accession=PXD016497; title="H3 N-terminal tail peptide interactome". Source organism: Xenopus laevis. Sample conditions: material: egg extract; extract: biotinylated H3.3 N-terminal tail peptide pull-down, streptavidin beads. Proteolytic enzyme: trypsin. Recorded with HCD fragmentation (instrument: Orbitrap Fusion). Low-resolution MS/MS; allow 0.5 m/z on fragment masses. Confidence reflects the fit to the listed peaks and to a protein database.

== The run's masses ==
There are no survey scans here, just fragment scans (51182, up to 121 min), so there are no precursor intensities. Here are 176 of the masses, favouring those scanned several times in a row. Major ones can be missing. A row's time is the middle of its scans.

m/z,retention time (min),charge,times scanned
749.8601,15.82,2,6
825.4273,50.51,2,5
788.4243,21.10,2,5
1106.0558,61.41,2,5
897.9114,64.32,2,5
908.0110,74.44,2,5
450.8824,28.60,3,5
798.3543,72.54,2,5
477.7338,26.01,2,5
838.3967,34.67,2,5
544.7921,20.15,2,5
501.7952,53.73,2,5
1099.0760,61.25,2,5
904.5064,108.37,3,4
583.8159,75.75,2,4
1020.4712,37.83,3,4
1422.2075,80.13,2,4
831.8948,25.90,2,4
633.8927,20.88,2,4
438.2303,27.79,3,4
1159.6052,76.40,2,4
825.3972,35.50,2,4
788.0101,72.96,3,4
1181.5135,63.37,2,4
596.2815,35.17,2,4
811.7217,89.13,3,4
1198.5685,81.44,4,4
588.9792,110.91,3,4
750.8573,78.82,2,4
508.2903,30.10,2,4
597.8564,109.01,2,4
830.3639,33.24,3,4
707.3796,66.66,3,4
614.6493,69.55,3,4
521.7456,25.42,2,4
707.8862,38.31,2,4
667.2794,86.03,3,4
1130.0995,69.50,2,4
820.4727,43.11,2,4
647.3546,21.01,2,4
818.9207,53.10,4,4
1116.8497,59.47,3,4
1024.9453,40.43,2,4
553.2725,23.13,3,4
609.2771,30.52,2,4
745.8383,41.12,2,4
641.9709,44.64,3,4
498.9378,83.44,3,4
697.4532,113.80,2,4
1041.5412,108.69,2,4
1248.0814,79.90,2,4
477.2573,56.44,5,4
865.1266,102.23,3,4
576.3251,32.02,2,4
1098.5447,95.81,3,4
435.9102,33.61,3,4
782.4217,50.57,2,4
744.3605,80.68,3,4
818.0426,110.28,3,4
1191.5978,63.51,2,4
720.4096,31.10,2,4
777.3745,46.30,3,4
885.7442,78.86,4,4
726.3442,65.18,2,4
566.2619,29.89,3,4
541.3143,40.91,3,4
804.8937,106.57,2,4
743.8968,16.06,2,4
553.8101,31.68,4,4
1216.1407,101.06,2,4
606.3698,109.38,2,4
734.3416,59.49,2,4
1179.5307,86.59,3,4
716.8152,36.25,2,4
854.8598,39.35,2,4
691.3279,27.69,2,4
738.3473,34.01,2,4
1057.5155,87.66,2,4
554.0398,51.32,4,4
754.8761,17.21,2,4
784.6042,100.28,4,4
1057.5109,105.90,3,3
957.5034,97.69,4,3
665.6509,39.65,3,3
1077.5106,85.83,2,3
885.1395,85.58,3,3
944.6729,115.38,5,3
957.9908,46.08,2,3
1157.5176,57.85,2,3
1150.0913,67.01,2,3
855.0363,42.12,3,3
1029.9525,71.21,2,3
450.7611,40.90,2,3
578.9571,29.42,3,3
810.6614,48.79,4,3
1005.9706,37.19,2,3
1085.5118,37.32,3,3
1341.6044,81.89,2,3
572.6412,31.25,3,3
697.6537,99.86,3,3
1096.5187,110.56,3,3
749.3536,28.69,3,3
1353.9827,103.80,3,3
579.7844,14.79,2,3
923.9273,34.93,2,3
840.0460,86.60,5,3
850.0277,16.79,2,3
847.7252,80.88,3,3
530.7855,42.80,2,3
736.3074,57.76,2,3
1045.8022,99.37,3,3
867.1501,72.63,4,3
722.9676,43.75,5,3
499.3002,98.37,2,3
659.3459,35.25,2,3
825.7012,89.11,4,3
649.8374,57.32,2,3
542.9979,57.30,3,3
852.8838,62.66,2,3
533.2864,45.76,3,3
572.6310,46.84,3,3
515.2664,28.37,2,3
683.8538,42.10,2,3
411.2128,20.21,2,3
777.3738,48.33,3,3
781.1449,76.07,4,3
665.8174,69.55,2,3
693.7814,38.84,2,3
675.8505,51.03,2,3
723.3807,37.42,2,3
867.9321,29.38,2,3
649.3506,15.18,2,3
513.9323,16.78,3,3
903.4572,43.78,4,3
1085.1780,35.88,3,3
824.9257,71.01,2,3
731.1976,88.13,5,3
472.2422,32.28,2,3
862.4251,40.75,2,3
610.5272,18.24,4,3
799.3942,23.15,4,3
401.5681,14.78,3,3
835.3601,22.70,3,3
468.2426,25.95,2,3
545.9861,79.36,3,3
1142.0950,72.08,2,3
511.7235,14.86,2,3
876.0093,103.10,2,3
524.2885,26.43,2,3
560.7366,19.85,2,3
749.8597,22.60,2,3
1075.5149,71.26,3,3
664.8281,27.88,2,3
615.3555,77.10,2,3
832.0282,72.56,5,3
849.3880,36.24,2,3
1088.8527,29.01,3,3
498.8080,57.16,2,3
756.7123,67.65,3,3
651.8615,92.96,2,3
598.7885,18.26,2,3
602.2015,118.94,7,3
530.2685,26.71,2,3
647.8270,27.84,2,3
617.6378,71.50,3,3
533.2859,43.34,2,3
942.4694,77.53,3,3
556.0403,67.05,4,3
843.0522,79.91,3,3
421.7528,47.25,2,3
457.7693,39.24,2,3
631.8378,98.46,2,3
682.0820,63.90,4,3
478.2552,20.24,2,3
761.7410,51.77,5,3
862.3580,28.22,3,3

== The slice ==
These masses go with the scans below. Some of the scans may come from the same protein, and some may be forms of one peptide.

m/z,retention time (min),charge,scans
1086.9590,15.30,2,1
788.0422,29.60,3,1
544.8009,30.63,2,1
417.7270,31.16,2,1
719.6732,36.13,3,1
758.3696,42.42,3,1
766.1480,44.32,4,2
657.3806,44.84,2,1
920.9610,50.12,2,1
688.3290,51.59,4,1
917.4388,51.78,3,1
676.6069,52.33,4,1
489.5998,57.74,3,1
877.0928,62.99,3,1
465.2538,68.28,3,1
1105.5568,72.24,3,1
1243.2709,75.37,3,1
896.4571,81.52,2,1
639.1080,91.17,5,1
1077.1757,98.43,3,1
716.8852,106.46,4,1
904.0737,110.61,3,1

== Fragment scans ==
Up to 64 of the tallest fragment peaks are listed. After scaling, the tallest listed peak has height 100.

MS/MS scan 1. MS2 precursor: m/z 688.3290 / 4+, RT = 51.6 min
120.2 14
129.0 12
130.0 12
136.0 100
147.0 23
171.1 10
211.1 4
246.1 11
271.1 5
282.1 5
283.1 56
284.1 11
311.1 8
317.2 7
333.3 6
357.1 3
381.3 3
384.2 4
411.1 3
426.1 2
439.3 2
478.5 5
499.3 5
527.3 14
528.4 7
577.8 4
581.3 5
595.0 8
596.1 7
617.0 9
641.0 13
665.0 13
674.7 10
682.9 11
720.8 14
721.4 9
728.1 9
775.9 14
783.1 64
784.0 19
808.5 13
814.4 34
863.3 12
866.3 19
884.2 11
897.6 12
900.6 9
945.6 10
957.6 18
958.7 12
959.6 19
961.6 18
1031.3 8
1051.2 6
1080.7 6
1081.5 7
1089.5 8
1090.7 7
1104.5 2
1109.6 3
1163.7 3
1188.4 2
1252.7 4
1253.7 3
ID: YFDGSGGNNHALQHYQETGFPLAVK
Confidence in the match: 0.99
Labelled peaks: 147.0 [y1+]; 246.1 [y2+]; 317.2 [y3+]; 527.3 [y5+]; 961.6 [y9+]; 1089.5 [y10+]; 1252.7 [y11+]; 775.9 [y22+++]; 814.4 [y23+++]; 311.1 [b2+]; 426.1 [b3+]; 129.0 [y1-H2O+]; 1031.3 [b10-H2O+]; 283.1 [a2+]; 120.2 [imm. F]; 136.0 [imm. Y]; 1090.7 [y10+ M+1]; 1253.7 [y11+ M+1]

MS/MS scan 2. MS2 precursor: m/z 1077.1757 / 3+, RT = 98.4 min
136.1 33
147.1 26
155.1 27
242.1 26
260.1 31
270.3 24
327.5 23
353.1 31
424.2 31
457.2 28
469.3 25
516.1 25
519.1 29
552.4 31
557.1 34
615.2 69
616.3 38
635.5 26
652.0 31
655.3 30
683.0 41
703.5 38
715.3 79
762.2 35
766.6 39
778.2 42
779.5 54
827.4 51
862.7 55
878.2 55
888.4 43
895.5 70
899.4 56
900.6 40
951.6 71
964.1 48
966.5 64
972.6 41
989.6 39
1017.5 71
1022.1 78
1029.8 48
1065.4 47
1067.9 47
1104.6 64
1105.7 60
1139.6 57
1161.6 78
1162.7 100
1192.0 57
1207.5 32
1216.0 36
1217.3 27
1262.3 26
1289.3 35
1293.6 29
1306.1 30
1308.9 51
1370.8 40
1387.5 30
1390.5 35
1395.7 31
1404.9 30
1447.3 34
ID: INTEEQLAQYMNDAGNEFGPGTAYGNALIK
Confidence in the match: 0.90
Labelled peaks: 147.1 [y1+]; 260.1 [y2+]; 615.2 [y6+]; 778.2 [y7+]; 1104.6 [y11+]; 1161.6 [y12+]; 1308.9 [y13+]; 655.3 [y13++]; 715.3 [b6+]; 899.4 [b8+]; 242.1 [y2-H2O+]; 1293.6 [a11+]; 136.1 [imm. Y]

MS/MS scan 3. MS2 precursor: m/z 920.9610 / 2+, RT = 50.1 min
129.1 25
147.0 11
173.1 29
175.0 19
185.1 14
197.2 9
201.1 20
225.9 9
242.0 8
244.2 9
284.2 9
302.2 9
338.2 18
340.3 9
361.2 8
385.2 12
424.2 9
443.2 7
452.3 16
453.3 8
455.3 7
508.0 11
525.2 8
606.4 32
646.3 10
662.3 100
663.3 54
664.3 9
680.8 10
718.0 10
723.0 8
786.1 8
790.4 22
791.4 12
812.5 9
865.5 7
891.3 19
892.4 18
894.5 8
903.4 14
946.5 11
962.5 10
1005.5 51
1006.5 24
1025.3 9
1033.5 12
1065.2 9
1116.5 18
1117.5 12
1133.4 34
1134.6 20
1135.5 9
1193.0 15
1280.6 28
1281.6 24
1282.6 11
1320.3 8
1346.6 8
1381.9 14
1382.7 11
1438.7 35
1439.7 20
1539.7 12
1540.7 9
ID: SLTTGTFQNTQPLNYR
Confidence in the match: 0.99
Labelled peaks: 175.0 [y1+]; 338.2 [y2+]; 452.3 [y3+]; 662.3 [y5+]; 790.4 [y6+]; 891.3 [y7+]; 1005.5 [y8+]; 1133.4 [y9+]; 1280.6 [y10+]; 1381.9 [y11+]; 1438.7 [y12+]; 1539.7 [y13+]; 201.1 [b2+]; 302.2 [b3+]; 1116.5 [y9-NH3+]; 284.2 [b3-H2O+]; 385.2 [b4-H2O+]; 443.2 [b5-NH3+]; 1033.5 [b10-H2O+]; 173.1 [a2+]; 663.3 [y5+ M+1]; 791.4 [y6+ M+1]; 1006.5 [y8+ M+1]; 1117.5 [y9-NH3+ M+1]; 1134.6 [y9+ M+1]; 1281.6 [y10+ M+1]; 1382.7 [y11+ M+1]; 1439.7 [y12+ M+1]; 1540.7 [y13+ M+1]

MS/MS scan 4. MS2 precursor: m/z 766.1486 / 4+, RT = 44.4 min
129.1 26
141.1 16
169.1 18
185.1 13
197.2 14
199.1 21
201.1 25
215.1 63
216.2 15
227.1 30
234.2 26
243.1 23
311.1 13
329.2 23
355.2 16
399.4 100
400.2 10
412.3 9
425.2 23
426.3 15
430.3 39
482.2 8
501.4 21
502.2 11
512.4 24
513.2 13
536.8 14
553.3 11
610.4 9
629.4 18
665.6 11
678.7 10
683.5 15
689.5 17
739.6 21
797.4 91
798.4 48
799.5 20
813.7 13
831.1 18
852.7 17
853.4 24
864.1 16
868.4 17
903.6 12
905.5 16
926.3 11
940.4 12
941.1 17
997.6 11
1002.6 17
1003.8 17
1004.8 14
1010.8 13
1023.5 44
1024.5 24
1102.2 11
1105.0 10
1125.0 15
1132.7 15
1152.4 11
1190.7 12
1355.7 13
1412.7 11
ID: ELAEQLGLSTADKEKAPGAEPEPAQAPVSK
Confidence in the match: 0.99
Labelled peaks: 234.2 [y2+]; 430.3 [y4+]; 501.4 [y5+]; 629.4 [y6+]; 797.4 [y8+]; 399.4 [y8++]; 1023.5 [y10+]; 512.4 [y10++]; 689.5 [y14++]; 853.4 [y17++]; 1010.8 [y20++]; 1105.0 [y22++]; 243.1 [b2+]; 129.1 [y1-H2O+]; 425.2 [b4-H2O+]; 553.3 [b5-H2O+]; 215.1 [a2+]; 798.4 [y8+ M+1]

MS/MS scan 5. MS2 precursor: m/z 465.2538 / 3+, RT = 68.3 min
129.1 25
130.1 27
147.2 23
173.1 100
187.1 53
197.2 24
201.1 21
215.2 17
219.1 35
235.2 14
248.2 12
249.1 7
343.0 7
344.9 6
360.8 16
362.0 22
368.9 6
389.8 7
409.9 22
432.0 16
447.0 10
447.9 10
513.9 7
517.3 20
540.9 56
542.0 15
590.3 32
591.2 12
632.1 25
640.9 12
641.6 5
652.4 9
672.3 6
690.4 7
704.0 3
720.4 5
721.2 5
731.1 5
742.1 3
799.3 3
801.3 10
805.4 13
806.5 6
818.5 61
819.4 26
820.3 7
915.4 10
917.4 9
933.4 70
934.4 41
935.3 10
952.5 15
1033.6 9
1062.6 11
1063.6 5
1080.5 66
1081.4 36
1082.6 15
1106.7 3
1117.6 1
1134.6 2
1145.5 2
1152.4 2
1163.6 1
ID: LTVFDWDRLTK
Confidence in the match: 0.99
Labelled peaks: 147.2 [y1+]; 248.2 [y2+]; 818.5 [y6+]; 409.9 [y6++]; 933.4 [y7+]; 1080.5 [y8+]; 540.9 [y8++]; 590.3 [y9++]; 640.9 [y10++]; 215.2 [b2+]; 1033.6 [b8+]; 129.1 [y1-H2O+]; 130.1 [y1-NH3+]; 915.4 [y7-H2O+]; 197.2 [b2-H2O+]; 187.1 [a2+]; 360.8 [y8+++ or y3+]; 517.3 [y4+ or b8++]; 819.4 [y6+ M+1]; 934.4 [y7+ M+1]; 1081.4 [y8+ M+1]

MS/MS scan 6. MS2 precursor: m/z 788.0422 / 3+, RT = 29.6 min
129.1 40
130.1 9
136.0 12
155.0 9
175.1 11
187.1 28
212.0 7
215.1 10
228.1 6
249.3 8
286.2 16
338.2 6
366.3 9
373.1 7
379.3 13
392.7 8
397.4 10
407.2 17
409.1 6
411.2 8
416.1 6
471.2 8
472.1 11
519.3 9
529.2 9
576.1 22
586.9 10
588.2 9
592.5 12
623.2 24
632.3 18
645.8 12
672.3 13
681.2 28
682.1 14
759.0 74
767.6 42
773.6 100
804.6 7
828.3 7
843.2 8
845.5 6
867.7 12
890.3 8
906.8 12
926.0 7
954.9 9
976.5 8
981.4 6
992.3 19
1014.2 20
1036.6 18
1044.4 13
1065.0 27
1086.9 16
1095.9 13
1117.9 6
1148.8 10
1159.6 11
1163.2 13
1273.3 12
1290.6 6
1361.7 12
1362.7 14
ID: none found

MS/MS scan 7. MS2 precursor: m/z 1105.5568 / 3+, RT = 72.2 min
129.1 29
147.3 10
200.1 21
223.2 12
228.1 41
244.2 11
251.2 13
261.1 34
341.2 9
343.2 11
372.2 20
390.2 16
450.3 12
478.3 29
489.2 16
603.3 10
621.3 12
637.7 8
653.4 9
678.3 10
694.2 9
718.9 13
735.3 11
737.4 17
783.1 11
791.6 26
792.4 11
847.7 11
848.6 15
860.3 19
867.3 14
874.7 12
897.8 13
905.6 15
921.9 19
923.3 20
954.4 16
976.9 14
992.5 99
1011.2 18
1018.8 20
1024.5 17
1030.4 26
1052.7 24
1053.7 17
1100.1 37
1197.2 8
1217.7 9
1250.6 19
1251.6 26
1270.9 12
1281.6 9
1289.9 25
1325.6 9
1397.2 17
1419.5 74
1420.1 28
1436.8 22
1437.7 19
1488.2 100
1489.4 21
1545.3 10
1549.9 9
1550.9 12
ID: NIIHGSDSVESANKEIALWFKDEELVENK
Confidence in the match: 0.99
Labelled peaks: 147.3 [y1+]; 261.1 [y2+]; 390.2 [y3+]; 489.2 [y4+]; 1250.6 [y10+]; 1436.8 [y11+]; 1549.9 [y12+]; 867.3 [y14++]; 1289.9 [y22++]; 1419.5 [y25++]; 1488.2 [y26++]; 992.5 [y26+++]; 228.1 [b2+]; 341.2 [b3+]; 478.3 [b4+]; 737.4 [b7+]; 1052.7 [b10+]; 791.6 [b15++]; 129.1 [y1-H2O+]; 244.2 [y2-NH3+]; 372.2 [y3-H2O+]; 200.1 [a2+]; 450.3 [a4+]; 860.3 [y7+ or y22+++]; 1053.7 [b10+ M+1]; 1437.7 [y11+ M+1]

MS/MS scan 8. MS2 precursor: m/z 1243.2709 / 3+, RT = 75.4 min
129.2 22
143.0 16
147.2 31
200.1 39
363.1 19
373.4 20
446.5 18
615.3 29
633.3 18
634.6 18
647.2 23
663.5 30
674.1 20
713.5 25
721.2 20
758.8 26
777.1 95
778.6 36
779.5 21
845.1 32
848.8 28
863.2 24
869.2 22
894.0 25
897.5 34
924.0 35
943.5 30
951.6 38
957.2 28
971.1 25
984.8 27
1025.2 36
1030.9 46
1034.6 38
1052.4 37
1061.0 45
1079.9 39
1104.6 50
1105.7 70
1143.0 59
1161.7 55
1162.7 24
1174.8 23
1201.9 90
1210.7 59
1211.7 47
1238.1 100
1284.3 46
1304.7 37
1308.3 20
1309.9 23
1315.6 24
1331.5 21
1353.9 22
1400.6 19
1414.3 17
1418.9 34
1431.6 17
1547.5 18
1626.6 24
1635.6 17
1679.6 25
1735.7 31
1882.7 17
ID: KAPSRLNSEEQLAQYMSDAGNEFGPGTAYGNALIK
Confidence in the match: 0.90
Labelled peaks: 147.2 [y1+]; 373.4 [y3+]; 615.3 [y6+]; 778.6 [y7+]; 1104.6 [y11+]; 1161.7 [y12+]; 1679.6 [y17+]; 200.1 [b2+]; 1353.9 [b12+]; 777.1 [b14++]; 924.0 [b16++]; 1025.2 [b18++]; 1210.7 [b22++]; 1284.3 [b23++]; 129.2 [y1-H2O+]; 1431.6 [b27-H2O++ or b27-NH3++]; 779.5 [y7+ M+1]; 1162.7 [y12+ M+1]

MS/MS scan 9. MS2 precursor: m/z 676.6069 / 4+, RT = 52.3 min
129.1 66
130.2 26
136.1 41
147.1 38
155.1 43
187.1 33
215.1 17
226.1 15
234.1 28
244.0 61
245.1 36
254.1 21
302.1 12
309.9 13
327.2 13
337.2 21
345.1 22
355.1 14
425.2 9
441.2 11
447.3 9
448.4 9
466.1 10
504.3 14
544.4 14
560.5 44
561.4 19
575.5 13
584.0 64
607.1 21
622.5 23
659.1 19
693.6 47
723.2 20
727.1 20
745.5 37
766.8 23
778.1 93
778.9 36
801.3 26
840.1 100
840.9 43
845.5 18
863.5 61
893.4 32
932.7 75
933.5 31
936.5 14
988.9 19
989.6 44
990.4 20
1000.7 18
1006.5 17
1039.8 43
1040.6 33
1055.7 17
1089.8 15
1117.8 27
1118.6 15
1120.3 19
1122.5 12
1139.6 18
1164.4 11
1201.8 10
ID: AGDEPGVTLGQPHLSRQDLATLNVSK
Confidence in the match: 0.99
Labelled peaks: 147.1 [y1+]; 234.1 [y2+]; 447.3 [y4+]; 845.5 [y8+]; 723.2 [y13++]; 840.1 [y15++]; 932.7 [y17++]; 988.9 [y18++]; 1039.8 [y19++]; 693.6 [y19+++]; 1117.8 [y21++]; 745.5 [y21+++]; 778.1 [y22+++]; 129.1 [b2+]; 244.0 [b3+]; 1122.5 [b12+]; 226.1 [b3-H2O+]; 355.1 [b4-H2O+]; 863.5 [b17-H2O++]; 1120.3 [b22-H2O++]; 345.1 [a4+]; 560.5 [y15+++ or y5+]

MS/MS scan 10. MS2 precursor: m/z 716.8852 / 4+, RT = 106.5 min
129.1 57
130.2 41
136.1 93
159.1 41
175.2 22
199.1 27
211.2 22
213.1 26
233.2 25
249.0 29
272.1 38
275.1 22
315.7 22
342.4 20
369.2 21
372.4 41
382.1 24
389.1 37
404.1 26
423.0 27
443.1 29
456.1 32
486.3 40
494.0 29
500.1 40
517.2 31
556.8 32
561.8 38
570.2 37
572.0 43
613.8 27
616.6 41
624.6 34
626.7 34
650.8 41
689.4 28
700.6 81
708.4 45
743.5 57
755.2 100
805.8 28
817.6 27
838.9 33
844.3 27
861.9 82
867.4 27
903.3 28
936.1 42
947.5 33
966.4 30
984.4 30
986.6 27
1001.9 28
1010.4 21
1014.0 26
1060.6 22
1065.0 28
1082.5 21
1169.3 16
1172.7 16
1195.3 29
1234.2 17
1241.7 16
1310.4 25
ID: VLKDVKFPLMLDIYELCTPELQEK
Confidence in the match: 0.90
Labelled peaks: 404.1 [y3+]; 517.2 [y4+]; 743.5 [y6+]; 372.4 [y6++]; 844.3 [y7+]; 423.0 [y7++]; 947.5 [y8+]; 1060.6 [y9+]; 213.1 [b2+]; 456.1 [b4+]; 342.4 [b6++]; 700.6 [b12++]; 838.9 [b14++]; 903.3 [b15++]; 708.4 [b18+++]; 129.1 [y1-H2O+]; 1082.5 [y18-H2O++]; 1001.9 [b17-H2O++]; 136.1 [imm. Y]

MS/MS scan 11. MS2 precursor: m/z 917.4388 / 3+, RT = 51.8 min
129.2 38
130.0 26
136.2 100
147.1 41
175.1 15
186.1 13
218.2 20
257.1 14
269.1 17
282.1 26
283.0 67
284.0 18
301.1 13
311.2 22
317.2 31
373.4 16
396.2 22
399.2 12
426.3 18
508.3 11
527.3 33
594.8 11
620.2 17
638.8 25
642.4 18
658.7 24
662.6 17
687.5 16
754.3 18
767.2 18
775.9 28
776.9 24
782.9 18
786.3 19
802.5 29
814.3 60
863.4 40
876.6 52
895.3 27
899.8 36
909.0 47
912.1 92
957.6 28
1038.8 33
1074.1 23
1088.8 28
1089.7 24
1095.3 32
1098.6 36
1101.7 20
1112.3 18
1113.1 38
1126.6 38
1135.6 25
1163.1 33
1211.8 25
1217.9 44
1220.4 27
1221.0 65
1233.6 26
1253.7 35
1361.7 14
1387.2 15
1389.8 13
Same neutral mass as scan 1, in a different charge state and at about the same time. Shared peaks include scan 1's b2+, b3+, y1+, y3+, y5+, y22+++ and y23+++.
ID: YFDGSGGNNHALQHYQETGFPLAVK
Confidence in the match: 0.90
Labelled peaks: 147.1 [y1+]; 317.2 [y3+]; 527.3 [y5+]; 1389.8 [y12+]; 1163.1 [y22++]; 775.9 [y22+++]; 1221.0 [y23++]; 814.3 [y23+++]; 863.4 [y24+++]; 311.2 [b2+]; 426.3 [b3+]; 1233.6 [b12+]; 1361.7 [b13+]; 1038.8 [b19++]; 1217.9 [b22++]; 129.2 [y1-H2O+]; 283.0 [a2+]; 895.3 [b16++ or b9-NH3+]; 136.2 [imm. Y]

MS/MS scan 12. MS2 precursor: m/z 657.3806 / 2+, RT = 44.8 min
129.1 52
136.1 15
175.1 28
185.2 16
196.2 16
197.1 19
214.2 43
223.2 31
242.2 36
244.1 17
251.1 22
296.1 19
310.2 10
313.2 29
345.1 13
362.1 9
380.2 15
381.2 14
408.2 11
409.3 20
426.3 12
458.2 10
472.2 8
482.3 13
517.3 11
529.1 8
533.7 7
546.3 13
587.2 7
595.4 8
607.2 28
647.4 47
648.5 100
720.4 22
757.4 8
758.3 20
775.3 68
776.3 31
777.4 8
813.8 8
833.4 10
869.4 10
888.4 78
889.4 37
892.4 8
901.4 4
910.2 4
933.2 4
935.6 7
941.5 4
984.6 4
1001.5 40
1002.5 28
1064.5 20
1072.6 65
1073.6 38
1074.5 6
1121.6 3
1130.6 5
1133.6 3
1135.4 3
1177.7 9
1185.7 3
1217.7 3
ID: QLALLQTNSAVR
Confidence in the match: 0.99
Labelled peaks: 175.1 [y1+]; 345.1 [y3+]; 546.3 [y5+]; 647.4 [y6+]; 775.3 [y7+]; 888.4 [y8+]; 1001.5 [y9+]; 1072.6 [y10+]; 1185.7 [y11+]; 242.2 [b2+]; 313.2 [b3+]; 426.3 [b4+]; 757.4 [y7-H2O+]; 758.3 [y7-NH3+]; 984.6 [y9-NH3+]; 296.1 [b3-NH3+]; 408.2 [b4-H2O+]; 409.3 [b4-NH3+]; 1121.6 [b11-H2O+]; 214.2 [a2+]; 941.5 [a9+]; 648.5 [p-H2O++]; 776.3 [y7+ M+1]; 889.4 [y8+ M+1]; 1002.5 [y9+ M+1]; 1073.6 [y10+ M+1]

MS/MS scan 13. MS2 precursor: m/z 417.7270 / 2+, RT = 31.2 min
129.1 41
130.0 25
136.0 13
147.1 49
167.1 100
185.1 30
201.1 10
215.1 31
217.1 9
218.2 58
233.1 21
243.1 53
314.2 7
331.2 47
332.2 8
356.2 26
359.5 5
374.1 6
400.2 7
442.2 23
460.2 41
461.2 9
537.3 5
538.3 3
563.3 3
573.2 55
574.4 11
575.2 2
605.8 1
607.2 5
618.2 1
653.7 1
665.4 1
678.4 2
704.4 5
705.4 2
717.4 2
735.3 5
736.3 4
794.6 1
ID: ESPFRAK
Confidence in the match: 0.90
Competing matches: EMLELAK at M+1 - 0.05
More than one sequence is compatible with the scan.
Labelled peaks for the first candidate: 147.1 [y1+]; 218.2 [y2+]; 374.1 [y3+]; 217.1 [b2+]; 314.2 [b3+]; 461.2 [b4+]; 129.1 [y1-H2O+]; 201.1 [y2-NH3+]; 356.2 [y3-H2O+]

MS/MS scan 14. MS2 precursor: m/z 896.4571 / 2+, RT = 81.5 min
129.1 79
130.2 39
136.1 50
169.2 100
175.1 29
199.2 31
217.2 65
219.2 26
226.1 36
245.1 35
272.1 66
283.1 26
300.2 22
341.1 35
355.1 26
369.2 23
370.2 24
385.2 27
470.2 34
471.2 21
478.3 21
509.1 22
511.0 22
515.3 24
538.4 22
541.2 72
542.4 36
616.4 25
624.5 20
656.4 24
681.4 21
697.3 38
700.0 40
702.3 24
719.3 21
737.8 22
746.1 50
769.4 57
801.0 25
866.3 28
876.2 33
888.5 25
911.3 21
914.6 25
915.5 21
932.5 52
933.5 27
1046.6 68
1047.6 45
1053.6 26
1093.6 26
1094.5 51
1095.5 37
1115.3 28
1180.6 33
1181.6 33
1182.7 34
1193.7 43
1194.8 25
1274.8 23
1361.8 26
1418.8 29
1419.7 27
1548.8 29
ID: IMEGPAFNYLDAPVVR
Confidence in the match: 0.99
Labelled peaks: 175.1 [y1+]; 470.2 [y4+]; 541.2 [y5+]; 656.4 [y6+]; 769.4 [y7+]; 932.5 [y8+]; 1046.6 [y9+]; 1193.7 [y10+]; 1361.8 [y12+]; 681.4 [y12++]; 1418.8 [y13+]; 245.1 [b2+]; 217.2 [a2+]; 136.1 [imm. Y]; 933.5 [y8+ M+1]; 1047.6 [y9+ M+1]; 1194.8 [y10+ M+1]; 1419.7 [y13+ M+1]

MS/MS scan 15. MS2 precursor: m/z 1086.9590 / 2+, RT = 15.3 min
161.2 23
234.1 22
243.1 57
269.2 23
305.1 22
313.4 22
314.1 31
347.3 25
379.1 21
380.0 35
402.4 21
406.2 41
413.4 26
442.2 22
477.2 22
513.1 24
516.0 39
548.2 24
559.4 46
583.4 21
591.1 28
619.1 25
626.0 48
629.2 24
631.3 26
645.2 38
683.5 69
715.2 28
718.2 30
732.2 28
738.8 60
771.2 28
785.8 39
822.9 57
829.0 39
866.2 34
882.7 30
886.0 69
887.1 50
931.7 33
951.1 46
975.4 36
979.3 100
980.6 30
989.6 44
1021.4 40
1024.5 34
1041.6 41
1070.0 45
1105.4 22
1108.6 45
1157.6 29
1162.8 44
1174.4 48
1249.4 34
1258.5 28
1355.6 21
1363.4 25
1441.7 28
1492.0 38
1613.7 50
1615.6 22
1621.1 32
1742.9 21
ID: LESTEGDSDMETDSGAAATASK
Confidence in the match: 0.99
Labelled peaks: 234.1 [y2+]; 305.1 [y3+]; 406.2 [y4+]; 477.2 [y5+]; 548.2 [y6+]; 979.3 [y11+]; 1108.6 [y12+]; 1441.7 [y15+]; 1613.7 [y17+]; 243.1 [b2+]; 732.2 [b7+]

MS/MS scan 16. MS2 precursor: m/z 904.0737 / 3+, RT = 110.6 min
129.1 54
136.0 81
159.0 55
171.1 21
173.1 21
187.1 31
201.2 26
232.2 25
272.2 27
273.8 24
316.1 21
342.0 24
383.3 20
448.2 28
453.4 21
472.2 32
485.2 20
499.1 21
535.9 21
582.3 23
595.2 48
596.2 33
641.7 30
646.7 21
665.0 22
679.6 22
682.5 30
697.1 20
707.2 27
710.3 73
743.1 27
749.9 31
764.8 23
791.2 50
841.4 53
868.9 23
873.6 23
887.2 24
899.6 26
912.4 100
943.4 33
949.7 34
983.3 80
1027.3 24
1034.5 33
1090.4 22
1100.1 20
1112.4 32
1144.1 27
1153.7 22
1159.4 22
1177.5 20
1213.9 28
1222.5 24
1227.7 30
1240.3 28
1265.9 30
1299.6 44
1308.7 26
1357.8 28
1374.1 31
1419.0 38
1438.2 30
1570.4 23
ID: AVDWIFSHIDDLDAEAAMDFSEGR
Confidence in the match: 0.99
Labelled peaks: 232.2 [y2+]; 448.2 [y4+]; 595.2 [y5+]; 710.3 [y6+]; 841.4 [y7+]; 912.4 [y8+]; 983.3 [y9+]; 1112.4 [y10+]; 171.1 [b2+]; 472.2 [b4+]; 1299.6 [b11+]; 707.2 [b12++]; 764.8 [b13++]; 1240.3 [b22++]; 868.9 [y16-H2O++]; 159.0 [imm. W]

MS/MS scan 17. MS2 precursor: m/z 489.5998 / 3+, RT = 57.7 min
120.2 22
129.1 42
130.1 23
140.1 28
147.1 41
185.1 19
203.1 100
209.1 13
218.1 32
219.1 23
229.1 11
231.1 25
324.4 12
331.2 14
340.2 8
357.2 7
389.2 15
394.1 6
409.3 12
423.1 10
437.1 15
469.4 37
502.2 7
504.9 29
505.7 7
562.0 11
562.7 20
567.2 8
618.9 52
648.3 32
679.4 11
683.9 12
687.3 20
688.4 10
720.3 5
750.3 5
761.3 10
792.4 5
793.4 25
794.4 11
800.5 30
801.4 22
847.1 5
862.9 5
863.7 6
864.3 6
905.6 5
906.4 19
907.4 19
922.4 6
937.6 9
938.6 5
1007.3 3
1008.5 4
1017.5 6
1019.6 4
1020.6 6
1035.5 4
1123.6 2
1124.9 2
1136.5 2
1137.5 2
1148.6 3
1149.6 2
ID: TELDAHLENLLAK
Confidence in the match: 0.99
Labelled peaks: 147.1 [y1+]; 218.1 [y2+]; 331.2 [y3+]; 687.3 [y6+]; 800.5 [y7+]; 937.6 [y8+]; 469.4 [y8++]; 1008.5 [y9+]; 504.9 [y9++]; 1123.6 [y10+]; 562.7 [y10++]; 618.9 [y11++]; 231.1 [b2+]; 1136.5 [b10+]; 129.1 [y1-H2O+]; 203.1 [a2+]; 502.2 [a5+]; 688.4 [y6+ M+1]; 938.6 [y8+ M+1]

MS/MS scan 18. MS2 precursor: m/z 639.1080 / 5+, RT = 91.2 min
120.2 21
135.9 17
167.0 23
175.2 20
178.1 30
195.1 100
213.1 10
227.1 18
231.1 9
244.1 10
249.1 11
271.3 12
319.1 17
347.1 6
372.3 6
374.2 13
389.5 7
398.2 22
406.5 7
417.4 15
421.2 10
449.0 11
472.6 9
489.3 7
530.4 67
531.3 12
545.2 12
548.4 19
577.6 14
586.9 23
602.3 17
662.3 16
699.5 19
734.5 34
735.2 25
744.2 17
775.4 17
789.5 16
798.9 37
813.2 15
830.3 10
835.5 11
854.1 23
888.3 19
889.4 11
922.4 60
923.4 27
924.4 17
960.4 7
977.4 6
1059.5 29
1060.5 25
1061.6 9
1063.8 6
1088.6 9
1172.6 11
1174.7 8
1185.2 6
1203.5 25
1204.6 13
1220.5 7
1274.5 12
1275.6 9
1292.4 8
ID: GHPEFSTNRQQDAQEFFLHFINMIER
Confidence in the match: 0.99
Labelled peaks: 175.2 [y1+]; 417.4 [y3+]; 548.4 [y4+]; 662.3 [y5+]; 775.4 [y6+]; 922.4 [y7+]; 1059.5 [y8+]; 530.4 [y8++]; 1172.6 [y9+]; 586.9 [y9++]; 195.1 [b2+]; 421.2 [b4+]; 699.5 [b12++]; 735.2 [b13++]; 798.9 [b14++]; 120.2 [imm. F]; 923.4 [y7+ M+1]; 1060.5 [y8+ M+1]

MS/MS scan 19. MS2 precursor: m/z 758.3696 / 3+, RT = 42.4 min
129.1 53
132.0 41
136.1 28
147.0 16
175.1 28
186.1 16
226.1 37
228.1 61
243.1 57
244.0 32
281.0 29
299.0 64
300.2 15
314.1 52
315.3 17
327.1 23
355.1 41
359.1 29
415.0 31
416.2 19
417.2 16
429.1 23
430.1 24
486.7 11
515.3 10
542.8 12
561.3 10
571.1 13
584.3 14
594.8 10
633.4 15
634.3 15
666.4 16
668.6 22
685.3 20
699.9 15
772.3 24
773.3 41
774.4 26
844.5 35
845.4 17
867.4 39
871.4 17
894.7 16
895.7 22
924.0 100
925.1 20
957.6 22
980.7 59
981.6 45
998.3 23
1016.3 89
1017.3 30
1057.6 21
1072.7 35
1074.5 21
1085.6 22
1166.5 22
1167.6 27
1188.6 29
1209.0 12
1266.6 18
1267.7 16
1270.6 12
ID: NQALNTDSYGHDLASAQALQR
Confidence in the match: 0.99
Labelled peaks: 175.1 [y1+]; 773.3 [y7+]; 844.5 [y8+]; 957.6 [y9+]; 1072.7 [y10+]; 1266.6 [y12+]; 867.4 [y16++]; 924.0 [y17++]; 980.7 [y18++]; 1016.3 [y19++]; 243.1 [b2+]; 314.1 [b3+]; 226.1 [b2-NH3+]; 136.1 [imm. Y]; 774.4 [y7+ M+1]; 845.4 [y8+ M+1]; 1267.7 [y12+ M+1]

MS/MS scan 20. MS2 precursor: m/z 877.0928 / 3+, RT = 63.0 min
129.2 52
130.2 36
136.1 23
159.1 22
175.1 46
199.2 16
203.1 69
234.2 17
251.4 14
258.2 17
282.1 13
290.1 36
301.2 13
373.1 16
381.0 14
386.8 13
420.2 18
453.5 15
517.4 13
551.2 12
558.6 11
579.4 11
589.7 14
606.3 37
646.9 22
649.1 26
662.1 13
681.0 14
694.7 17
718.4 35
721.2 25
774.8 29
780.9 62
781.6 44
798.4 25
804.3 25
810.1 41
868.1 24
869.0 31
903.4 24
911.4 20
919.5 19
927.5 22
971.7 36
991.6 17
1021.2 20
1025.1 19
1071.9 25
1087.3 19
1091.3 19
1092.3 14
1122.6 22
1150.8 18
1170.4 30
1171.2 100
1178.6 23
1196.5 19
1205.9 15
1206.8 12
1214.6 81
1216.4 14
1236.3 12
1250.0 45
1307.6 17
ID: MASPTTVHLQEKEEEVVDWWSK
Confidence in the match: 0.99
Labelled peaks: 234.2 [y2+]; 420.2 [y3+]; 606.3 [y4+]; 721.2 [y5+]; 919.5 [y7+]; 903.4 [y14++]; 971.7 [y15++]; 1021.2 [y16++]; 1071.9 [y17++]; 780.9 [y19+++]; 810.1 [y20+++]; 1250.0 [y21++]; 203.1 [b2+]; 290.1 [b3+]; 129.2 [y1-H2O+]; 175.1 [a2+]; 159.1 [imm. W]

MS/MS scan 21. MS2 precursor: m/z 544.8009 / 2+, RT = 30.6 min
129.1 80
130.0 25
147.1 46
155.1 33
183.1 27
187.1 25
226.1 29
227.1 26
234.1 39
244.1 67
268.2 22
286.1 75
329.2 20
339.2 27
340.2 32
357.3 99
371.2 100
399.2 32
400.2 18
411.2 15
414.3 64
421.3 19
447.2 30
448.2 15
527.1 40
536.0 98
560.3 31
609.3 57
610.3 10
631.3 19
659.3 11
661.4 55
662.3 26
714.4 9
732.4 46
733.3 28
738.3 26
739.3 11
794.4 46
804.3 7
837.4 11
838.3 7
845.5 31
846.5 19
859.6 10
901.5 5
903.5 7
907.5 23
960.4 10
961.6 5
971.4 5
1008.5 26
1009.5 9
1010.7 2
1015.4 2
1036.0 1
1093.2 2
Compared with scan 9, this peptide measures about 1614.81 Da lighter. Shared peaks include that scan's y1+, y2+, y4+ and y8+.
ID: QDLATLNVSK
Confidence in the match: 0.99
Labelled peaks: 147.1 [y1+]; 234.1 [y2+]; 447.2 [y4+]; 560.3 [y5+]; 661.4 [y6+]; 732.4 [y7+]; 845.5 [y8+]; 960.4 [y9+]; 244.1 [b2+]; 357.3 [b3+]; 129.1 [y1-H2O+]; 714.4 [y7-H2O+]; 226.1 [b2-H2O+]; 339.2 [b3-H2O+]; 340.2 [b3-NH3+]; 411.2 [b4-NH3+]; 738.3 [b7-H2O+]; 837.4 [b8-H2O+]; 329.2 [a3+]; 536.0 [p-H2O++]; 662.3 [y6+ M+1]; 733.3 [y7+ M+1]; 846.5 [y8+ M+1]; 961.6 [y9+ M+1]

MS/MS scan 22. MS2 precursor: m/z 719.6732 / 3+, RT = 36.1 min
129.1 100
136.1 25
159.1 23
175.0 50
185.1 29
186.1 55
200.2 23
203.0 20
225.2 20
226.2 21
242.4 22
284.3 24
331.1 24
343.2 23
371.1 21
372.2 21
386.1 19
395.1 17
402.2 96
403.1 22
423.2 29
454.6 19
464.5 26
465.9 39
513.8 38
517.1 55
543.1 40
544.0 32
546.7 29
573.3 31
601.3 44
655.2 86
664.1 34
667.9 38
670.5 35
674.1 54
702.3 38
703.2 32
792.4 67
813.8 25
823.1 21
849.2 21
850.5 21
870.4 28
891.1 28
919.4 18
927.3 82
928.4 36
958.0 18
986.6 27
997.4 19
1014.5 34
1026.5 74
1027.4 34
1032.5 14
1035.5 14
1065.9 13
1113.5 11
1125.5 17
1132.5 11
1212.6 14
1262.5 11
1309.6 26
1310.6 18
ID: GKTEDSDDPSVVGEFKGSFR
Confidence in the match: 0.99
Labelled peaks: 175.0 [y1+]; 371.1 [y6++]; 870.4 [y7+]; 927.3 [y8+]; 1026.5 [y9+]; 1125.5 [y10+]; 1212.6 [y11+]; 1309.6 [y12+]; 655.2 [y12++]; 813.8 [y15++]; 543.1 [y15+++]; 986.6 [y18++]; 186.1 [b2+]; 517.1 [b10++]; 513.8 [y9++ or y14+++]; 928.4 [y8+ M+1]; 1027.4 [y9+ M+1]; 1310.6 [y12+ M+1]

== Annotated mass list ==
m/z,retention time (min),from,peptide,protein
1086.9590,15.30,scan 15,LESTEGDSDMETDSGAAATASK,usp14.S
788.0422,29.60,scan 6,unlabelled,-
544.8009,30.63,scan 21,QDLATLNVSK,eif2s3.S
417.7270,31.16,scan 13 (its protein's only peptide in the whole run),ESPFRAK,fgf13.L (rests on one peptide)
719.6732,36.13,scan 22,GKTEDSDDPSVVGEFKGSFR,myof.L
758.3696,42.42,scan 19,NQALNTDSYGHDLASAQALQR,sptan1.L
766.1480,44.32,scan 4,ELAEQLGLSTADKEKAPGAEPEPAQAPVSK,eif3g-b
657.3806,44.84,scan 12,QLALLQTNSAVR,eif3i
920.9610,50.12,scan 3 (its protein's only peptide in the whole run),SLTTGTFQNTQPLNYR,aldh9a1.S (rests on one peptide)
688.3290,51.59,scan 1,YFDGSGGNNHALQHYQETGFPLAVK,usp5.S
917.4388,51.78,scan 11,YFDGSGGNNHALQHYQETGFPLAVK,usp5.S
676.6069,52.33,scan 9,AGDEPGVTLGQPHLSRQDLATLNVSK,eif2s3.S
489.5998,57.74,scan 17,TELDAHLENLLAK,sh3glb1.S
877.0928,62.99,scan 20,MASPTTVHLQEKEEEVVDWWSK,myof.L
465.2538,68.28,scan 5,LTVFDWDRLTK,myof.L
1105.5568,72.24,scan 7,NIIHGSDSVESANKEIALWFKDEELVENK,Nucleoside diphosphate kinase A1 (P70010)
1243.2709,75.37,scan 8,KAPSRLNSEEQLAQYMSDAGNEFGPGTAYGNALIK,sh3glb1.S
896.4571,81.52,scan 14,IMEGPAFNYLDAPVVR,pdhb.L
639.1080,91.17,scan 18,GHPEFSTNRQQDAQEFFLHFINMIER,usp5.S
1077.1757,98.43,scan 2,INTEEQLAQYMNDAGNEFGPGTAYGNALIK,a variant or close relative of sh3glb1.S
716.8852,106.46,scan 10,VLKDVKFPLMLDIYELCTPELQEK,a variant or close relative of usp14.S
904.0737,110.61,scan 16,AVDWIFSHIDDLDAEAAMDFSEGR,usp5.S

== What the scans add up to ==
- Scans 1, 11, 16 and 18: 3 peptides of Ubiquitin carboxyl-terminal hydrolase (usp5.S, A0A8J0T4P2). These scans cover residues 222-246, 422-447 and 751-774 of its 855 residues.
- Scans 2, 8 and 17: 3 peptides of Endophilin-B1 (sh3glb1.S, A0A8J1N0I5) or of its close relatives.
- Scans 5, 20 and 22: 3 peptides of Myoferlin isoform X1 (myof.L, A0A8J0T9Y7). These scans cover residues 439-449, 1465-1486 and 1536-1555 of its 2086 residues.
- Scans 9 and 21: 2 peptides of protein-synthesizing GTPase (eif2s3.S, Q7ZY57). These scans cover residues 2-27 of its 472 residues.
- Scans 10 and 15: 2 peptides of Ubiquitin carboxyl-terminal hydrolase (usp14.S, Q641D7) or of its close relatives.